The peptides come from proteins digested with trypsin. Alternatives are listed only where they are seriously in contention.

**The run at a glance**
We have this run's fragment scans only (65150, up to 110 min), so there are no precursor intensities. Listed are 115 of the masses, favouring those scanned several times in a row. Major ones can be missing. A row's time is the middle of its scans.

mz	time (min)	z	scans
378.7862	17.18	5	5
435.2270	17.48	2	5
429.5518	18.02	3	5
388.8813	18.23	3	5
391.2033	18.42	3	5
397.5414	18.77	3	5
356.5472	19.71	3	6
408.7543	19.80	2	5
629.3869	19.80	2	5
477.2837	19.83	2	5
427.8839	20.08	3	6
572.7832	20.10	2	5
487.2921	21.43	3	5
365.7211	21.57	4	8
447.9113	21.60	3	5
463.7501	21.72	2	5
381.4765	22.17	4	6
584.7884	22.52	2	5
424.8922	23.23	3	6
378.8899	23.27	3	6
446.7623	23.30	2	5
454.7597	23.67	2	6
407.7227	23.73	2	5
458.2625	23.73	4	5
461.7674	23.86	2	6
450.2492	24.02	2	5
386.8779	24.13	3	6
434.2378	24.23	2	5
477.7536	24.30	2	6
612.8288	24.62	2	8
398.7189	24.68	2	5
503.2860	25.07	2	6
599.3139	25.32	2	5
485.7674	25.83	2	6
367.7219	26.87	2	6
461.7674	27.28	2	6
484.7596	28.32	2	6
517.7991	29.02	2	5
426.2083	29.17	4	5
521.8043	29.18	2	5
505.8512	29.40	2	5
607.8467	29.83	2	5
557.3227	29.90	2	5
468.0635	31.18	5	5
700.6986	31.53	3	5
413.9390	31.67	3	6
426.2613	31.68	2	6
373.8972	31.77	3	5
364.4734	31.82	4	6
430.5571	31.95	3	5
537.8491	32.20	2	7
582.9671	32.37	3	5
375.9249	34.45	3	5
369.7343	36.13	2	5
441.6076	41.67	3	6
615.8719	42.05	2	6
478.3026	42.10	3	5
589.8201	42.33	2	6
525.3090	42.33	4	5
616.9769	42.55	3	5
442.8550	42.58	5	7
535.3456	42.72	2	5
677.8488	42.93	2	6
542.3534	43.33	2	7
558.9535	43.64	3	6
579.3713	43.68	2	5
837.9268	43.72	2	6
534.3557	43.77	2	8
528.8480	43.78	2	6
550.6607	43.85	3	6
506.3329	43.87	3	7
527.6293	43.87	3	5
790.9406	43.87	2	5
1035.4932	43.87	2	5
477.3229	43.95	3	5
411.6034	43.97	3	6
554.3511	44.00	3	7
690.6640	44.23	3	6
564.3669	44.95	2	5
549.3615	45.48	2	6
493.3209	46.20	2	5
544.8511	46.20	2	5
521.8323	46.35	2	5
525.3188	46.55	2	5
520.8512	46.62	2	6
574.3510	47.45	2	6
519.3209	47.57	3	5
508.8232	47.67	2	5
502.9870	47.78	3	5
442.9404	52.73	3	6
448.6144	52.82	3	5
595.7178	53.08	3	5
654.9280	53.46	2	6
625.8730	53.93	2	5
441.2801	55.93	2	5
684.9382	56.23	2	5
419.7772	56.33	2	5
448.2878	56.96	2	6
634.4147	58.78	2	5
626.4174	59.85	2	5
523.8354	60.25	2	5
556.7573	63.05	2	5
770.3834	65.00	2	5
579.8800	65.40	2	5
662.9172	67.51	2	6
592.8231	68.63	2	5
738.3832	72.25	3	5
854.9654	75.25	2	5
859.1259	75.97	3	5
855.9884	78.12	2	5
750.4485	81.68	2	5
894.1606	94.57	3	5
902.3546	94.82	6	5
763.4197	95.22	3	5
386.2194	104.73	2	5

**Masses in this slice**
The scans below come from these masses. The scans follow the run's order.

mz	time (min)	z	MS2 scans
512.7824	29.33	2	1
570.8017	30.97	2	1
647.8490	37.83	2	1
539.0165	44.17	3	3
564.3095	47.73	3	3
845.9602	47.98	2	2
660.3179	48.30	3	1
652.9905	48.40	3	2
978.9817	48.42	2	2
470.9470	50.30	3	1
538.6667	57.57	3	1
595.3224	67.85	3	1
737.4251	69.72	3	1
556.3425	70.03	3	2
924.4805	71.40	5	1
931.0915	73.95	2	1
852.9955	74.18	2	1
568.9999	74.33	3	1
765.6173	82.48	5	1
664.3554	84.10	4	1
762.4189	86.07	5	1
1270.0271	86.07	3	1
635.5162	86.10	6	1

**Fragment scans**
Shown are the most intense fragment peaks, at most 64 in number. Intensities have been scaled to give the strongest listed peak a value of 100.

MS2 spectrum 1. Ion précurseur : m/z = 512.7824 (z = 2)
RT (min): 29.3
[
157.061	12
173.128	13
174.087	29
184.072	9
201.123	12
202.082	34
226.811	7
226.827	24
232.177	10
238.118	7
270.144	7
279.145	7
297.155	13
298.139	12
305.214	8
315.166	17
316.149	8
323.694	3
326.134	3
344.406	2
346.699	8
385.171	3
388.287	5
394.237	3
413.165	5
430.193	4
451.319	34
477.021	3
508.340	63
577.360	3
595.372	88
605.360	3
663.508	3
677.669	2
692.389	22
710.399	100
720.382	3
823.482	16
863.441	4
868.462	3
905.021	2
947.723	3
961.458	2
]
First choice: NSLDSGK[+304.2071]
Conf.: 0.99
Explained peaks: 173.128 int(SL-CO); 174.087 a2; 184.072 b2-H2O; 201.123 int(SL); 202.082 b2; 297.155 b3-H2O; 298.139 b3-NH3; 305.214 whole tag; 315.166 b3; 316.149 int(SLD); 346.699 y4-H2O^2; 413.165 b4-NH3; 430.193 b4; 451.319 y1; 508.340 y2; 577.360 y3-H2O; 595.372 y3; 692.389 y4-H2O; 710.399 y4; 823.482 y5

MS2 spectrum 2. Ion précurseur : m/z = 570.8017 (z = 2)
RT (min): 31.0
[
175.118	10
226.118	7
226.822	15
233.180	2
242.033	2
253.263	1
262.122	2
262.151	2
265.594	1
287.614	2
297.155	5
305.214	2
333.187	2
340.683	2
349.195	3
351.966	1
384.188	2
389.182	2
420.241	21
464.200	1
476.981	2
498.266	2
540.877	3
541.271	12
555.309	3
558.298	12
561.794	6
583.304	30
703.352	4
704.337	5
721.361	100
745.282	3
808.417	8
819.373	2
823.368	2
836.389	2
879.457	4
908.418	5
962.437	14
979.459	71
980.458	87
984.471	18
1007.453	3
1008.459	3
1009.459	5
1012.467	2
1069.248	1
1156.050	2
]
First choice: [+304.2071]-DYPQASR
Conf.: 0.99
Explained peaks: 175.118 y1; 226.118 int(PQ); 262.151 y2; 297.155 int(PQA); 305.214 whole tag; 333.187 y3; 384.188 int(PQAS); 389.182 int(YPQ); 420.241 b1; 541.271 y5-NH3; 555.309 a2; 558.298 y5; 561.794 precursor-H2O^2; 583.304 b2; 703.352 y6-H2O; 704.337 y6-NH3; 721.361 y6; 808.417 b4; 879.457 b5

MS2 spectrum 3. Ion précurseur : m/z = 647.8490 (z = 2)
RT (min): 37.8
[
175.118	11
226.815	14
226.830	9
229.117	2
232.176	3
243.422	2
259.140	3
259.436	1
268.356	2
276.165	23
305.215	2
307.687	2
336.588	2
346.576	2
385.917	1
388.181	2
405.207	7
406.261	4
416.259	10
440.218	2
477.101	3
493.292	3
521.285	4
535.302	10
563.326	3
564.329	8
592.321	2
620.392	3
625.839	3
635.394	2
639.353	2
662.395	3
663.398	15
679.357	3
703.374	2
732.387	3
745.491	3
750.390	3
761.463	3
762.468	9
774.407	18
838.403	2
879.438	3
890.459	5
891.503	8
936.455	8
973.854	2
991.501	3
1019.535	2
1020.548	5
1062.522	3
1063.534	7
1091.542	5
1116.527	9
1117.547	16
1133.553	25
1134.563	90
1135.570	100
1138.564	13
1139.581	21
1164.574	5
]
First choice: [+304.2071]-TDASAEGLAR
Conf.: 0.99
Explained peaks: 175.118 y1; 305.215 whole tag; 406.261 b1; 416.259 y4; 493.292 a2; 521.285 b2; 564.329 a3; 592.321 b3; 679.357 b4; 703.374 y7; 732.387 b5-H2O; 750.390 b5; 774.407 y8; 879.438 b6; 936.455 b7

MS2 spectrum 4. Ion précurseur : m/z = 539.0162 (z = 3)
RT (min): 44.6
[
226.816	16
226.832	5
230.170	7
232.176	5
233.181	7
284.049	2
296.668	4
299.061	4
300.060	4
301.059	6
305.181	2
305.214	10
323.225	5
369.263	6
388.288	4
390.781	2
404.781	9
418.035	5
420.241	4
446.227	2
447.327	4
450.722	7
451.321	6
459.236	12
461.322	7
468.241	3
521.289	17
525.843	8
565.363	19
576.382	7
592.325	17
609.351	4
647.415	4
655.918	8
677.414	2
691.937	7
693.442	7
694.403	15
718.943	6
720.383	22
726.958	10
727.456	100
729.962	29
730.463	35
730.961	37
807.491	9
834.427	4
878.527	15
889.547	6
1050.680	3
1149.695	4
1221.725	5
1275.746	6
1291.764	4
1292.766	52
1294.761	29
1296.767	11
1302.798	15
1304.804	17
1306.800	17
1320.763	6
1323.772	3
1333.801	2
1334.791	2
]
First choice: [+304.2071]-K[+304.2071]ALEGGK[+304.2071]
Conf.: 0.90
Explained peaks: 305.214 whole tag; 369.263 b1^2; 404.781 b2^2; 451.321 y1; 461.322 b3^2; 525.843 b4^2; 565.363 y3; 694.403 y4; 807.491 y5; 878.527 y6; 1050.680 b4

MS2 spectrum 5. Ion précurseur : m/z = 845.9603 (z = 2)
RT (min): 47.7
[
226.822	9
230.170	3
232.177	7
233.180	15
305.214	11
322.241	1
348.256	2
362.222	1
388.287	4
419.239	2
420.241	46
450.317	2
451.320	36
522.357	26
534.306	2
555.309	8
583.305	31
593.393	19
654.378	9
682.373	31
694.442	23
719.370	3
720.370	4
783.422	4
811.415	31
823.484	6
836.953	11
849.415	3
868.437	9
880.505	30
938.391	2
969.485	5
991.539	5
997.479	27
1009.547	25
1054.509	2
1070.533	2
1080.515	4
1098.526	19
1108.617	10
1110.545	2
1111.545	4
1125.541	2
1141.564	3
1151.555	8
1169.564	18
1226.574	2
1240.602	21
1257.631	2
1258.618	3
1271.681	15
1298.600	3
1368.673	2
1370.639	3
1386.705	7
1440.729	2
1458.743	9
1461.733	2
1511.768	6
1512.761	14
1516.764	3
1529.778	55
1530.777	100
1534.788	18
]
First choice: [+304.2071]-DYVEGETAAK[+304.2071]
Conf.: 0.99
Explained peaks: 305.214 whole tag; 420.241 b1; 451.320 y1; 522.357 y2; 555.309 a2; 583.305 b2; 593.393 y3; 654.378 a3; 682.373 b3; 694.442 y4; 783.422 a4; 811.415 b4; 823.484 y5; 836.953 precursor-H2O^2; 868.437 b5; 880.505 y6; 969.485 a6; 991.539 y7-H2O; 997.479 b6; 1009.547 y7; 1070.533 a7; 1080.515 b7-H2O; 1098.526 b7; 1108.617 y8; 1141.564 a8; 1151.555 b8-H2O; 1169.564 b8; 1240.602 b9; 1271.681 y9

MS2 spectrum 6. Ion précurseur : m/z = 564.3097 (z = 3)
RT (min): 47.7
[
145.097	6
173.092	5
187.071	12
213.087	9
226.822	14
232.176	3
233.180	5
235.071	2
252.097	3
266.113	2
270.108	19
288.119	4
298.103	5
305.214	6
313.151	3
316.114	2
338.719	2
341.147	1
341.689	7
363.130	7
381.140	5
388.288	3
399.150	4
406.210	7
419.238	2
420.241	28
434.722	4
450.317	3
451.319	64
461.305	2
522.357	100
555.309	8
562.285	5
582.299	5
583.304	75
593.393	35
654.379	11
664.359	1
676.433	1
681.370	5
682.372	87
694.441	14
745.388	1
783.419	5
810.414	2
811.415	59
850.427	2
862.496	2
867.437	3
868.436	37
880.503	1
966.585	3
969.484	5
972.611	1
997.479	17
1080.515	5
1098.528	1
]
The same neutral mass as scan 5, in a different charge state and at about the same time. Shared peaks include scan 5's b5, b6, b7, y1, y2, y3, y4 and y6.
First choice: [+304.2071]-DYVEGETAAK[+304.2071]
Conf.: 0.99
Explained peaks: 145.097 int(TA-CO); 173.092 int(TA); 187.071 int(EG); 270.108 int(GET-H2O); 288.119 int(GET); 298.103 int(EGE-H2O); 305.214 whole tag; 316.114 int(EGE); 338.719 y4-H2O^2; 420.241 b1; 451.319 y1; 522.357 y2; 555.309 a2; 583.304 b2; 593.393 y3; 654.379 a3; 664.359 b3-H2O; 676.433 y4-H2O; 682.372 b3; 694.441 y4; 783.419 a4; 811.415 b4; 850.427 b5-H2O; 862.496 y6-H2O; 868.436 b5; 880.503 y6; 969.484 a6; 997.479 b6; 1080.515 b7-H2O; 1098.528 b7

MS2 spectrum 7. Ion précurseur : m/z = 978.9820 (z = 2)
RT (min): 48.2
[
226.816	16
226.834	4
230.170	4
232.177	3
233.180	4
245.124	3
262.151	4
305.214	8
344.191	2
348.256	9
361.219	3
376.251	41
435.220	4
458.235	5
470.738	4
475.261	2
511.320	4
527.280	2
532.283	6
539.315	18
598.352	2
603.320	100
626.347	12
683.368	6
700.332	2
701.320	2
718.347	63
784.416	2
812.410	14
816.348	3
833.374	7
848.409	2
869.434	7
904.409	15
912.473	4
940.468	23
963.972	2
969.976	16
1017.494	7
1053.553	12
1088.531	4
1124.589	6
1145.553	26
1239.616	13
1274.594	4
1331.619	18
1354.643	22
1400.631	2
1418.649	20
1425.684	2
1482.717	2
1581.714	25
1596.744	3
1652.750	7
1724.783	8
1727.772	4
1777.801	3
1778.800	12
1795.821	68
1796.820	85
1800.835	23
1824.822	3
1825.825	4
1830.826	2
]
First choice: [+304.2071]-AYSGEGAIADDAGNVSR
Conf.: 0.99
Explained peaks: 245.124 y2-NH3; 262.151 y2; 305.214 whole tag; 344.191 y3-NH3; 348.256 a1; 361.219 y3; 376.251 b1; 458.235 y4-NH3; 475.261 y4; 511.320 a2; 532.283 y5; 539.315 b2; 598.352 a3; 603.320 y6; 626.347 b3; 683.368 b4; 700.332 y7-H2O; 701.320 y7-NH3; 718.347 y7; 784.416 a5; 812.410 b5; 816.348 y8-NH3; 833.374 y8; 869.434 b6; 904.409 y9; 912.473 a7; 940.468 b7; 969.976 precursor-H2O^2; 1017.494 y10; 1053.553 b8; 1088.531 y11; 1124.589 b9; 1145.553 y12; 1239.616 b10; 1274.594 y13; 1331.619 y14; 1354.643 b11; 1400.631 y15-H2O; 1418.649 y15; 1425.684 b12; 1581.714 y16; 1596.744 b14

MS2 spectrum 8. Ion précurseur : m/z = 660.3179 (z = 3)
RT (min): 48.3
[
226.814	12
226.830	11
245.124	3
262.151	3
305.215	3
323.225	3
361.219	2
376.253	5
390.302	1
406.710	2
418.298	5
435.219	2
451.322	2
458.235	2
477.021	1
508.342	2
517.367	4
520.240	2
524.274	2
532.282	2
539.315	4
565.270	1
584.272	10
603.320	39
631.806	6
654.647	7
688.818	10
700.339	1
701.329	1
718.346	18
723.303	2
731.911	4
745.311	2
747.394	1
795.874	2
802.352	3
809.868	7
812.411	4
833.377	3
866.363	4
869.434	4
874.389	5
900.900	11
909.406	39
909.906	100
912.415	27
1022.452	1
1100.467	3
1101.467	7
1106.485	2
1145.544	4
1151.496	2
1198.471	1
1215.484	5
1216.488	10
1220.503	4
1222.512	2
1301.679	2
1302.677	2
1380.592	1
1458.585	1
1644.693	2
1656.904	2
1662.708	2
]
Against scan 7, this peptide measures about 21.98 Da heavier. Shared peaks include that scan's b2, b5, b6, y2, y3, y5, y6 and y7.
First choice: [+304.2071]-AYSGEGAIADDAGNVSR, carrying a sodium ion in place of a proton (+21.982 Da) at an undetermined site
Conf.: 0.90
Explained peaks: 245.124 y2-NH3; 262.151 y2; 305.215 whole tag; 361.219 y3; 376.253 b1; 458.235 y4-NH3; 520.240 y10^2; 532.282 y5; 539.315 b2; 584.272 y12^2; 603.320 y6; 654.647 precursor-NH3^3; 700.339 y7-H2O; 718.346 y7; 802.352 y16^2; 812.411 b5; 869.434 b6; 1022.452 y10-NH3

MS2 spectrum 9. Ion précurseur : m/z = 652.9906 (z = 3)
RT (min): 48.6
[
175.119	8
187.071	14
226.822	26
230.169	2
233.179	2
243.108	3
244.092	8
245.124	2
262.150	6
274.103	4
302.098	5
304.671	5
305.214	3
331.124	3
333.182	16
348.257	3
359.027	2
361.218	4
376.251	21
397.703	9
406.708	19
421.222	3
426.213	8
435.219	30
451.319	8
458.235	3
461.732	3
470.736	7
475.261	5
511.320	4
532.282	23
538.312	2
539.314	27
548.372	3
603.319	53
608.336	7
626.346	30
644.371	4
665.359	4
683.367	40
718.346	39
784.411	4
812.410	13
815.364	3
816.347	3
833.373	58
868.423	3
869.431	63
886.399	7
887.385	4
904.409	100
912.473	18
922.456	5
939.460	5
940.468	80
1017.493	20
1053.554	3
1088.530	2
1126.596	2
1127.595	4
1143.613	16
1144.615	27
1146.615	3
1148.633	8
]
Same neutral mass as scan 7, in a different charge state and at about the same time. The peaks in common include that scan's y4, y5, y6, y7, y8, y9, y10 and y11.
First choice: [+304.2071]-AYSGEGAIADDAGNVSR
Conf.: 0.99
Explained peaks: 175.119 y1; 187.071 int(GE); 243.108 int(AGN); 244.092 int(GEG); 245.124 y2-NH3; 262.150 y2; 274.103 int(SGE); 302.098 int(ADD); 305.214 whole tag; 331.124 int(SGEG); 348.257 a1; 361.218 y3; 376.251 b1; 458.235 y4-NH3; 475.261 y4; 511.320 a2; 532.282 y5; 539.314 b2; 603.319 y6; 608.336 b3-H2O; 626.346 b3; 665.359 b4-H2O; 683.367 b4; 718.346 y7; 784.411 a5; 812.410 b5; 815.364 y8-H2O; 816.347 y8-NH3; 833.373 y8; 869.431 b6; 886.399 y9-H2O; 887.385 y9-NH3; 904.409 y9; 912.473 a7; 922.456 b7-H2O; 940.468 b7; 1017.493 y10; 1053.554 b8; 1088.530 y11

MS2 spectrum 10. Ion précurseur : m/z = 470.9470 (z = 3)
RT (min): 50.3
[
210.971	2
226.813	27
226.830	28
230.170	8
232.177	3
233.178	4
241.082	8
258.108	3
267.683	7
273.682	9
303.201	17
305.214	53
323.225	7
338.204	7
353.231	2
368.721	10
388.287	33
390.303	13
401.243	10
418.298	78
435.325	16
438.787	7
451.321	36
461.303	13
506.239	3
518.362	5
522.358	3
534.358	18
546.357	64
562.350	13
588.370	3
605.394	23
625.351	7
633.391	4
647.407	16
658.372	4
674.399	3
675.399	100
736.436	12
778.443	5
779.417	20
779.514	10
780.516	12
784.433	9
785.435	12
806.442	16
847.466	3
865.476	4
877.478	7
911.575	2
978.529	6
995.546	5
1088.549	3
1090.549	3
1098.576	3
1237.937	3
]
First choice: [+304.2071]-LQEPGMK[+304.2071]
Conf.: 0.95
Explained peaks: 258.108 int(QE); 305.214 whole tag; 368.721 y4^2; 390.303 a1; 418.298 b1; 451.321 y1; 518.362 a2; 546.357 b2; 647.407 a3; 658.372 b3-NH3; 675.399 b3; 736.436 y4; 847.466 y5-H2O; 865.476 y5

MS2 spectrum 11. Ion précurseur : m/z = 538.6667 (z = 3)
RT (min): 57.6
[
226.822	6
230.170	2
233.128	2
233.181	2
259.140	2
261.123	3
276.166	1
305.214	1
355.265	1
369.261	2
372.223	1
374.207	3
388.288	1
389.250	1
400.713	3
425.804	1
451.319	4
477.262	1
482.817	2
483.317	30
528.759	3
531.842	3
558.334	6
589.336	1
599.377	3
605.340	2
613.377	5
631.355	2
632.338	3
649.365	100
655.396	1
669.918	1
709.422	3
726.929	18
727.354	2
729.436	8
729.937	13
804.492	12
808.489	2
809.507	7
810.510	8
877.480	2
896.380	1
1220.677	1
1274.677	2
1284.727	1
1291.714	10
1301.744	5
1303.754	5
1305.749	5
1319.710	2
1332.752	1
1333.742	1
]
First choice: [+304.2071]-K[+304.2071]LDPYLTR
Conf.: 0.99
Explained peaks: 233.128 int(PY-CO); 259.140 y2-NH3; 261.123 int(PY); 276.166 y2; 305.214 whole tag; 369.261 b1^2; 372.223 y3-NH3; 374.207 int(PYL); 389.250 y3; 425.804 b2^2; 483.317 b3^2; 531.842 b4^2; 613.377 b5^2; 631.355 y5-H2O; 632.338 y5-NH3; 649.365 y5; 669.918 b6^2; 877.480 y7

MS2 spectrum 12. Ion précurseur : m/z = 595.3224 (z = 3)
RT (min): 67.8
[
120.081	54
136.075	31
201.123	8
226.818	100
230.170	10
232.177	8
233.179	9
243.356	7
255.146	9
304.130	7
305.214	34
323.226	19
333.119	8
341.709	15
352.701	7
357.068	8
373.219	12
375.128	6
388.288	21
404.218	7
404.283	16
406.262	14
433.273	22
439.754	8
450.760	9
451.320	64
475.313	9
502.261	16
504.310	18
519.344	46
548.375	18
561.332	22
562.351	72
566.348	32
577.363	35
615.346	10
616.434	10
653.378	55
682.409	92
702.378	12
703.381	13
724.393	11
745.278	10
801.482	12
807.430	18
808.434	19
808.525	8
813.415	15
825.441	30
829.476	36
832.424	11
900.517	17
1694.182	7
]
First choice: [+304.2071]-TLYFAAC[+57.0215]SDK[+304.2071]
Conf.: 0.99
Explained peaks: 120.081 immonium F; 136.075 immonium Y; 305.214 whole tag; 406.262 b1; 451.320 y1; 519.344 b2; 566.348 y2; 653.378 y3; 682.409 b3; 801.482 a4; 813.415 y4; 829.476 b4; 900.517 b5

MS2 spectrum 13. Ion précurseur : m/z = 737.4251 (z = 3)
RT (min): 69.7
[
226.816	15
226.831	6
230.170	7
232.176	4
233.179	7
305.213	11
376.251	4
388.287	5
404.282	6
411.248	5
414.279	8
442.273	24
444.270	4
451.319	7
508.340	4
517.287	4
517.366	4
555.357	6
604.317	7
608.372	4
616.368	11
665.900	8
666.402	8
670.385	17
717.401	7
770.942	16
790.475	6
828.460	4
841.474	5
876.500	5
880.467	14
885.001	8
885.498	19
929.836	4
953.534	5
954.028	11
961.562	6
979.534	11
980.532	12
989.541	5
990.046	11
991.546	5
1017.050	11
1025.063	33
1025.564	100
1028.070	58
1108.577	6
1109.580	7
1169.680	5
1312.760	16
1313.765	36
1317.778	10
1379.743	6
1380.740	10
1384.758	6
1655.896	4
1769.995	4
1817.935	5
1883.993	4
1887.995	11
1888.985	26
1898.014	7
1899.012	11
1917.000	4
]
First choice: [+304.2071]-HLDK[+304.2071]EVYLSGWVR
Conf.: 0.99
Explained peaks: 305.213 whole tag; 414.279 a1; 442.273 b1; 517.287 y4; 555.357 b2; 604.317 y5; 616.368 b5^2; 665.900 b6^2; 666.402 b6^2 M+1; 670.385 b3; 717.401 y6; 770.942 y10^2; 828.460 y11^2; 880.467 y7; 885.001 y12^2; 979.534 y8; 980.532 y8 M+1; 1108.577 y9; 1109.580 y9 M+1; 1313.765 b6-NH3; 1655.896 y11

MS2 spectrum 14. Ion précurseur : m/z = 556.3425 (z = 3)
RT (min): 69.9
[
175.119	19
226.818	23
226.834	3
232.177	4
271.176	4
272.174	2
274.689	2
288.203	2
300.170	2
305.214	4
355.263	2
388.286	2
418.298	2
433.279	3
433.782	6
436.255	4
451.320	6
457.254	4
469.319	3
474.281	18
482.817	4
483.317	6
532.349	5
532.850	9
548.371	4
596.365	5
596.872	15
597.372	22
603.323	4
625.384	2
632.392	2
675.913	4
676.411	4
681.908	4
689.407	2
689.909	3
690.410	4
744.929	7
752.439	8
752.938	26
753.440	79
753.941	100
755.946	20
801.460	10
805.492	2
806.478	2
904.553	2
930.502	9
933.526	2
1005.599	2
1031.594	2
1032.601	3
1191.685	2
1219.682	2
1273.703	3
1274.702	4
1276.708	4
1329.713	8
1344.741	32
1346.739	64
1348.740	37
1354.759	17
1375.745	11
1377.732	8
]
First choice: [+304.2071]-K[+304.2071]EVVEWLR
Conf.: 0.99
Explained peaks: 175.119 y1; 271.176 y2-NH3; 288.203 y2; 305.214 whole tag; 433.782 b2^2; 457.254 y3-NH3; 474.281 y3; 483.317 b3^2; 532.850 b4^2; 597.372 b5^2; 603.323 y4; 690.410 b6^2; 801.460 y6; 930.502 y7

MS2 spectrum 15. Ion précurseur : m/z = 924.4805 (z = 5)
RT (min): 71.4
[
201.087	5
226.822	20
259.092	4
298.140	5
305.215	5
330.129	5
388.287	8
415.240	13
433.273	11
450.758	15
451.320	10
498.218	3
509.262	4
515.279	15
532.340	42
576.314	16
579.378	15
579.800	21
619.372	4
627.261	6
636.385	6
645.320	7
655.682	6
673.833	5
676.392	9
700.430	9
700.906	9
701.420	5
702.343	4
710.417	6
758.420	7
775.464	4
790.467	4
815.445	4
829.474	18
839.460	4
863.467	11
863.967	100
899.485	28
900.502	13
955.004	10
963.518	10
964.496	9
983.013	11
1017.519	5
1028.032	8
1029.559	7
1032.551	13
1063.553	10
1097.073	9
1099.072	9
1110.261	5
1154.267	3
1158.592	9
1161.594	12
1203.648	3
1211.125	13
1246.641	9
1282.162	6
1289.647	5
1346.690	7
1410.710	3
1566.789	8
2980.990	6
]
First choice: [+304.2071]-QVPAEAEEMGGEK[+304.2071]VEEVAAEQAPNDEK[+304.2071]EMGAK[+304.2071] picked at isotope +1
Conf.: 0.99
Explained peaks: 201.087 int(AE); 259.092 int(EE); 298.140 int(PAE); 305.215 whole tag; 330.129 int(EAE); 433.273 b1; 451.320 y1; 498.218 int(PAEAE); 532.340 b2; 576.314 y10^3; 579.378 y3; 619.372 int(GEK[+304.2071]); 627.261 int(PAEAEE); 636.385 y6^2; 676.392 int(GGEK[+304.2071]); 700.430 b4; 700.906 y7^2; 710.417 y4; 758.420 y8^2; 790.467 int(EK[+304.2071]VE); 815.445 y9^2; 829.474 b5; 839.460 y5; 863.967 y10^2; 899.485 y11^2; 900.502 b6; 955.004 y12-NH3^2; 963.518 y12^2; 983.013 b13^2; 1017.519 int(PNDEK[+304.2071]E); 1028.032 y13^2; 1029.559 b7; 1032.551 b14^2; 1063.553 y14^2; 1097.073 b15^2; 1099.072 y15^2; 1110.261 y23^3; 1158.592 b8; 1161.594 b16^2; 1211.125 b17^2; 1246.641 b18^2; 1282.162 b19^2; 1346.690 b20^2; 1410.710 b21^2

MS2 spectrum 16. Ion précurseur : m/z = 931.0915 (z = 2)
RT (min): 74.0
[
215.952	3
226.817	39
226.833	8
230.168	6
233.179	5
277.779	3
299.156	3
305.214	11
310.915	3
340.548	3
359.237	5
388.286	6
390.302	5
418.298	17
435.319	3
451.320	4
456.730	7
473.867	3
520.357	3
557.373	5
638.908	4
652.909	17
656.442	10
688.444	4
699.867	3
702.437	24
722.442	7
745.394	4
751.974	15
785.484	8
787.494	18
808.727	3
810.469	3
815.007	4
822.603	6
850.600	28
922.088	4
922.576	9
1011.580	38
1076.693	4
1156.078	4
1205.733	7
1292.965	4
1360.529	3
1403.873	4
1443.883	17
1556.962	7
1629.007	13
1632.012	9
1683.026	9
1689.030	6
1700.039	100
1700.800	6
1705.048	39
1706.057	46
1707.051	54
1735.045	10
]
First choice: [+304.2071]-LK[+304.2071]PEEVVVALR
Conf.: 0.99
Explained peaks: 305.214 whole tag; 359.237 y3; 390.302 a1; 418.298 b1; 557.373 y5; 652.909 b6^2; 656.442 y6; 702.437 b7^2; 722.442 y10^2; 751.974 b8^2; 785.484 y7; 787.494 b9^2; 822.603 a2; 850.600 b2; 922.088 precursor-H2O^2; 922.576 precursor-NH3^2; 1011.580 y9; 1076.693 b4; 1205.733 b5; 1403.873 b7; 1443.883 y10; 1556.962 b9-NH3

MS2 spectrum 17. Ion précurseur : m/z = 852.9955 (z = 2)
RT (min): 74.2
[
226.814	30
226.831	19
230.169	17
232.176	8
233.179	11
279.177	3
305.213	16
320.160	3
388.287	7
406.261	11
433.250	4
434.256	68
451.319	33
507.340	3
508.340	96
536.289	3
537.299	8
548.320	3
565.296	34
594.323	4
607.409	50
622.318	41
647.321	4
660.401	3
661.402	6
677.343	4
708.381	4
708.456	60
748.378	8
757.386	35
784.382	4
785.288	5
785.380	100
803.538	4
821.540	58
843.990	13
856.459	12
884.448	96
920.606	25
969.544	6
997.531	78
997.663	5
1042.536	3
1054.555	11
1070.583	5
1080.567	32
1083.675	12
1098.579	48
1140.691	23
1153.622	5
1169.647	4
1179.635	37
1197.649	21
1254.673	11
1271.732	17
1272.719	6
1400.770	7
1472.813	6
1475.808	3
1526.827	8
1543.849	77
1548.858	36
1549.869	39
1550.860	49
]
First choice: [+304.2071]-EMGYVLTVGK[+304.2071]
Conf.: 0.99
Explained peaks: 305.213 whole tag; 320.160 int(GYV); 406.261 a1; 434.256 b1; 451.319 y1; 508.340 y2; 537.299 a2; 565.296 b2; 594.323 a3; 607.409 y3; 622.318 b3; 708.456 y4; 757.386 a4; 785.380 b4; 821.540 y5; 843.990 precursor-H2O^2; 856.459 a5; 884.448 b5; 920.606 y6; 969.544 a6; 997.531 b6; 1070.583 a7; 1080.567 b7-H2O; 1083.675 y7; 1098.579 b7; 1140.691 y8; 1169.647 a8; 1179.635 b8-H2O; 1197.649 b8; 1254.673 b9; 1271.732 y9

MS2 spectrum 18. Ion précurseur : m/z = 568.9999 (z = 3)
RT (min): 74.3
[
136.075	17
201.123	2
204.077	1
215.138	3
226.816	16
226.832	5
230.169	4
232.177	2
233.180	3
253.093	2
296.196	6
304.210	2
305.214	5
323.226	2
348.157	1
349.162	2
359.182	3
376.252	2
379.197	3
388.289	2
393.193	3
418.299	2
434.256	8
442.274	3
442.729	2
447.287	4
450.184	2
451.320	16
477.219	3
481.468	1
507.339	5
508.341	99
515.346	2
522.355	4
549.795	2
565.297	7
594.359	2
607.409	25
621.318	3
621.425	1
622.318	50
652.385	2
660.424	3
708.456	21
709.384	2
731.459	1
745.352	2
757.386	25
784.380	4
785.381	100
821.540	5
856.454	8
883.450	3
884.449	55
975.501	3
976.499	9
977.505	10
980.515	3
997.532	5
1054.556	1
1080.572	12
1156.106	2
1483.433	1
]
Same neutral mass as scan 17, in a different charge state and at about the same time. Shared peaks include that scan's b4, b5, b6, y1, y2, y3, y4 and y5.
First choice: [+304.2071]-EMGYVLTVGK[+304.2071]
Conf.: 0.99
Explained peaks: 136.075 immonium Y; 201.123 int(TV); 215.138 int(LT); 304.210 y3^2; 305.214 whole tag; 434.256 b1; 451.320 y1; 508.341 y2; 565.297 b2; 607.409 y3; 622.318 b3; 708.456 y4; 757.386 a4; 785.381 b4; 821.540 y5; 856.454 a5; 884.449 b5; 997.532 b6; 1080.572 b7-H2O

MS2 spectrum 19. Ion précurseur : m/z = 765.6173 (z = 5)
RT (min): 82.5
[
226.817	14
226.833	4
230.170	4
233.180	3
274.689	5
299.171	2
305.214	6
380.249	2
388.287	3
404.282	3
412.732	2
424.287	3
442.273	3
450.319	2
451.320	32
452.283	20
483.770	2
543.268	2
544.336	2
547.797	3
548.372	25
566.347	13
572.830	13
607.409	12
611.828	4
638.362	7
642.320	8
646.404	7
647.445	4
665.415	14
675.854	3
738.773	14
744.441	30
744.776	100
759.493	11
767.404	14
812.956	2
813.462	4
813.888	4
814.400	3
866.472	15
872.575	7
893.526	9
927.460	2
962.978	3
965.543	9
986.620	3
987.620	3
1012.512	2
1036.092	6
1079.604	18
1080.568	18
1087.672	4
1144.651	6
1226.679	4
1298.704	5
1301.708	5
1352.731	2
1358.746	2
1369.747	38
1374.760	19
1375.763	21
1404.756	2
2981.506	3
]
First choice: [+304.2071]-HIGPDAAQQQEM[+15.9949]LNAVGAQSLNALTGQIVPK[+304.2071]
Conf.: 0.90
Explained peaks: 274.689 y2^2; 305.214 whole tag; 412.732 b5^2; 442.273 b1; 451.320 y1; 483.770 b7^2; 547.797 b8^2; 548.372 y2; 611.828 b9^2; 647.445 y3; 675.854 b10^2; 813.888 b12^2; 927.460 b14^2; 962.978 b15^2; 1012.512 b16^2; 1301.708 y22^2

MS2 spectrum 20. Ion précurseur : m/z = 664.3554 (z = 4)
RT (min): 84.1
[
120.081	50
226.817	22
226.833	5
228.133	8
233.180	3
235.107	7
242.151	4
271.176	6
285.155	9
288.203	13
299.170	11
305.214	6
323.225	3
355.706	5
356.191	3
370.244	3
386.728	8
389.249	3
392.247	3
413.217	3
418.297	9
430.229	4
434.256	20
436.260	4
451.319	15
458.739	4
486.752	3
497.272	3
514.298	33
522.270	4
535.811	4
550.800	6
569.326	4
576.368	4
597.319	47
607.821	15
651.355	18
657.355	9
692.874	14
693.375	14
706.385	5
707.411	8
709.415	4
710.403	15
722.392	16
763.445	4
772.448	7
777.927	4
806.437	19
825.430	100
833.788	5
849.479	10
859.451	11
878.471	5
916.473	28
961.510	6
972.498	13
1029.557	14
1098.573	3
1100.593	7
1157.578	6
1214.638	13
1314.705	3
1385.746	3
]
First choice: [+304.2071]-EYIDFAGGIAVNALGHAHPELR
Conf.: 0.99
Explained peaks: 120.081 immonium F; 228.133 int(GGI); 242.151 int(GIA); 271.176 y2-NH3; 285.155 int(AVN); 288.203 y2; 299.170 int(NAL); 305.214 whole tag; 356.191 int(AVNA); 430.229 y7^2; 434.256 b1; 458.739 y8^2; 497.272 y4-NH3; 514.298 y4; 550.800 y10^2; 569.326 a2; 597.319 b2; 607.821 y11^2; 651.355 y5; 657.355 y12^2; 692.874 y13^2; 693.375 y13^2 M+1; 710.403 b3; 722.392 y6; 777.927 y15^2; 806.437 y16^2; 825.430 b4; 859.451 y7; 916.473 y8; 972.498 b5; 1029.557 y9; 1100.593 y10; 1157.578 b8; 1214.638 y11

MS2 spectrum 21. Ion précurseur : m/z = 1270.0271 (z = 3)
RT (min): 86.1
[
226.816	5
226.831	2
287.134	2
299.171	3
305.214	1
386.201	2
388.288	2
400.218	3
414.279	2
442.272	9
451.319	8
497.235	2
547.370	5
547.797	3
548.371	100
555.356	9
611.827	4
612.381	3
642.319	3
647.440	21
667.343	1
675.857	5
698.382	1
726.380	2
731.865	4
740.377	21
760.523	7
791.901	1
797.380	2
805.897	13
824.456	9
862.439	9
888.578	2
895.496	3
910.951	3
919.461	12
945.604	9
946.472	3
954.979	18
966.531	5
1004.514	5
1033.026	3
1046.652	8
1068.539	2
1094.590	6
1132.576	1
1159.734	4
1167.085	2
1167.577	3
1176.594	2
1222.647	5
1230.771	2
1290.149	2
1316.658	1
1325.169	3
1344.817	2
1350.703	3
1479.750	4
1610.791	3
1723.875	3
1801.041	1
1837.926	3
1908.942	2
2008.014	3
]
Compared with scan 19, the neutral mass is about 15.99 Da lighter. Shared peaks include scan 19's b1, b8^2, b9^2, b10^2, y1, y2 and y3. Moved by the same mass, divided by the ion's charge: scan 19's b12^2 to 805.897, b14^2 to 919.461, b15^2 to 954.979, b16^2 to 1004.514.
First choice: [+304.2071]-HIGPDAAQQQEMLNAVGAQSLNALTGQIVPK[+304.2071]
Conf.: 0.99
Explained peaks: 287.134 int(AQS); 299.171 int(LNA); 305.214 whole tag; 386.201 int(SLNA); 400.218 int(AQSL); 414.279 a1; 442.272 b1; 451.319 y1; 547.797 b8^2; 548.371 y2; 555.356 b2; 611.827 b9^2; 612.381 b3; 647.440 y3; 667.343 b10-NH3^2; 675.857 b10^2; 731.865 b11-NH3^2; 740.377 b11^2; 760.523 y4; 797.380 b12-NH3^2; 805.897 b12^2; 824.456 b5; 862.439 b13^2; 888.578 y5; 895.496 b6; 910.951 b14-NH3^2; 919.461 b14^2; 945.604 y6; 946.472 b15-NH3^2; 954.979 b15^2; 966.531 b7; 1004.514 b16^2; 1033.026 b17^2; 1046.652 y7; 1068.539 b18^2; 1094.590 b8; 1132.576 b19^2; 1159.734 y8; 1167.085 b20-H2O^2; 1167.577 b20-NH3^2; 1222.647 b9; 1230.771 y9; 1316.658 b23-NH3^2; 1325.169 b23^2; 1344.817 y10; 1350.703 b10; 1479.750 b11; 1610.791 b12; 1723.875 b13; 1801.041 y15; 1837.926 b14; 1908.942 b15; 2008.014 b16

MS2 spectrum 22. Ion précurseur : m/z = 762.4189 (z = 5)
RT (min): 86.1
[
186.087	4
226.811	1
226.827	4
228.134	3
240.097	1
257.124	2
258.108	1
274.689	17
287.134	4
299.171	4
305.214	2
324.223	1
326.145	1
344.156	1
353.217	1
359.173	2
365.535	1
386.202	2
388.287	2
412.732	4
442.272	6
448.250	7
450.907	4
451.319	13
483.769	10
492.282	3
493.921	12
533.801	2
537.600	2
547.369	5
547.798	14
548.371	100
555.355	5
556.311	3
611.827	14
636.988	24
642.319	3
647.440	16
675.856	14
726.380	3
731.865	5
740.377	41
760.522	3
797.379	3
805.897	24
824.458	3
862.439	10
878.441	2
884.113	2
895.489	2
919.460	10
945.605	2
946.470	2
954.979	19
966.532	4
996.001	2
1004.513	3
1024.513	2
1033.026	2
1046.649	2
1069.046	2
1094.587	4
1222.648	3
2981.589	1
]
Same neutral mass as scan 21, at another charge and at about the same time. The peaks in common include that scan's b16^2, b17^2, y1, y2, y3, y4, y6 and y7.
First choice: [+304.2071]-HIGPDAAQQQEMLNAVGAQSLNALTGQIVPK[+304.2071]
Conf.: 0.99
Explained peaks: 186.087 int(NA); 228.134 int(LN); 240.097 int(QE-H2O); 257.124 int(QQ); 258.108 int(QE); 274.689 y2^2; 287.134 int(AQS); 299.171 int(LNA); 305.214 whole tag; 324.223 y3^2; 344.156 int(GAQS); 359.173 int(MLN); 386.202 int(SLNA); 412.732 b5^2; 442.272 b1; 448.250 b6^2; 451.319 y1; 483.769 b7^2; 547.798 b8^2; 548.371 y2; 555.355 b2; 611.827 b9^2; 647.440 y3; 675.856 b10^2; 731.865 b11-NH3^2; 740.377 b11^2; 760.522 y4; 797.379 b12-NH3^2; 805.897 b12^2; 824.458 b5; 862.439 b13^2; 895.489 b6; 919.460 b14^2; 945.605 y6; 946.470 b15-NH3^2; 954.979 b15^2; 966.532 b7; 996.001 b16-NH3^2; 1004.513 b16^2; 1024.513 b17-NH3^2; 1033.026 b17^2; 1046.649 y7; 1094.587 b8; 1222.648 b9

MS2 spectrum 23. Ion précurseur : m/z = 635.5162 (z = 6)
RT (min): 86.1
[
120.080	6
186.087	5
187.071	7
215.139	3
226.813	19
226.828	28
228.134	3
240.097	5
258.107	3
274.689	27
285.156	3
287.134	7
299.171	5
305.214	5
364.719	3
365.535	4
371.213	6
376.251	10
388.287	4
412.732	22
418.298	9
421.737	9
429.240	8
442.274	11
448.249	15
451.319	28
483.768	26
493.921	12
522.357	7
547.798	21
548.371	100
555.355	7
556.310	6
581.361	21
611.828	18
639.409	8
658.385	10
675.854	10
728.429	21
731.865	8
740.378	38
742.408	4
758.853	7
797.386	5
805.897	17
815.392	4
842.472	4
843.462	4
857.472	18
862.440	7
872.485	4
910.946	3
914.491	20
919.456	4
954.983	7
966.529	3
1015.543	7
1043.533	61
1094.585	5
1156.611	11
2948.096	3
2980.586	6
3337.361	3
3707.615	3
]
The same neutral mass as scan 22, in a different charge state and at about the same time. Recurring here: scan 22's b11^2, b12^2, b13^2, b14^2, b15^2, y1, y2 and y2^2.
First choice: [+304.2071]-HIGPDAAQQQEMLNAVGAQSLNALTGQIVPK[+304.2071]
Conf.: 0.99
Explained peaks: 186.087 int(NA); 187.071 int(DA); 215.139 int(LT); 228.134 int(LN); 240.097 int(QE-H2O); 258.107 int(QE); 274.689 y2^2; 285.156 int(NAV); 287.134 int(AQS); 299.171 int(LNA); 305.214 whole tag; 412.732 b5^2; 442.274 b1; 448.249 b6^2; 451.319 y1; 483.768 b7^2; 547.798 b8^2; 548.371 y2; 555.355 b2; 611.828 b9^2; 675.854 b10^2; 731.865 b11-NH3^2; 740.378 b11^2; 797.386 b12-NH3^2; 805.897 b12^2; 862.440 b13^2; 910.946 b14-NH3^2; 919.456 b14^2; 954.983 b15^2; 966.529 b7; 1094.585 b8

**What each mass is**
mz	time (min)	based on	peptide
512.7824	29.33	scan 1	NSLDSGK[+304.2071]
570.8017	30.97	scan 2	[+304.2071]-DYPQASR
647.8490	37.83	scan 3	[+304.2071]-TDASAEGLAR
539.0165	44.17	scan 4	[+304.2071]-K[+304.2071]ALEGGK[+304.2071]
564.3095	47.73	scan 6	[+304.2071]-DYVEGETAAK[+304.2071]
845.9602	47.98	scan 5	[+304.2071]-DYVEGETAAK[+304.2071]
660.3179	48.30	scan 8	[+304.2071]-AYSGEGAIADDAGNVSR plus a sodium ion in place of a proton (+21.982 Da), site not determined
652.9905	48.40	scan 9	[+304.2071]-AYSGEGAIADDAGNVSR
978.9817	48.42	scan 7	[+304.2071]-AYSGEGAIADDAGNVSR
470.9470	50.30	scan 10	[+304.2071]-LQEPGMK[+304.2071]
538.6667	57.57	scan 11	[+304.2071]-K[+304.2071]LDPYLTR
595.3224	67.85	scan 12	[+304.2071]-TLYFAAC[+57.0215]SDK[+304.2071]
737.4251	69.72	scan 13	[+304.2071]-HLDK[+304.2071]EVYLSGWVR
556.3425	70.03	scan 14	[+304.2071]-K[+304.2071]EVVEWLR
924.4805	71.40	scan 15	[+304.2071]-QVPAEAEEMGGEK[+304.2071]VEEVAAEQAPNDEK[+304.2071]EMGAK[+304.2071] picked at isotope +1
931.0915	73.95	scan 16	[+304.2071]-LK[+304.2071]PEEVVVALR
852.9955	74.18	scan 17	[+304.2071]-EMGYVLTVGK[+304.2071]
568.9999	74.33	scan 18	[+304.2071]-EMGYVLTVGK[+304.2071]
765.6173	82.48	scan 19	[+304.2071]-HIGPDAAQQQEM[+15.9949]LNAVGAQSLNALTGQIVPK[+304.2071]
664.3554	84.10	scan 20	[+304.2071]-EYIDFAGGIAVNALGHAHPELR
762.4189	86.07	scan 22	[+304.2071]-HIGPDAAQQQEMLNAVGAQSLNALTGQIVPK[+304.2071]
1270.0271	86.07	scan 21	[+304.2071]-HIGPDAAQQQEMLNAVGAQSLNALTGQIVPK[+304.2071]
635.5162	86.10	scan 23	[+304.2071]-HIGPDAAQQQEMLNAVGAQSLNALTGQIVPK[+304.2071]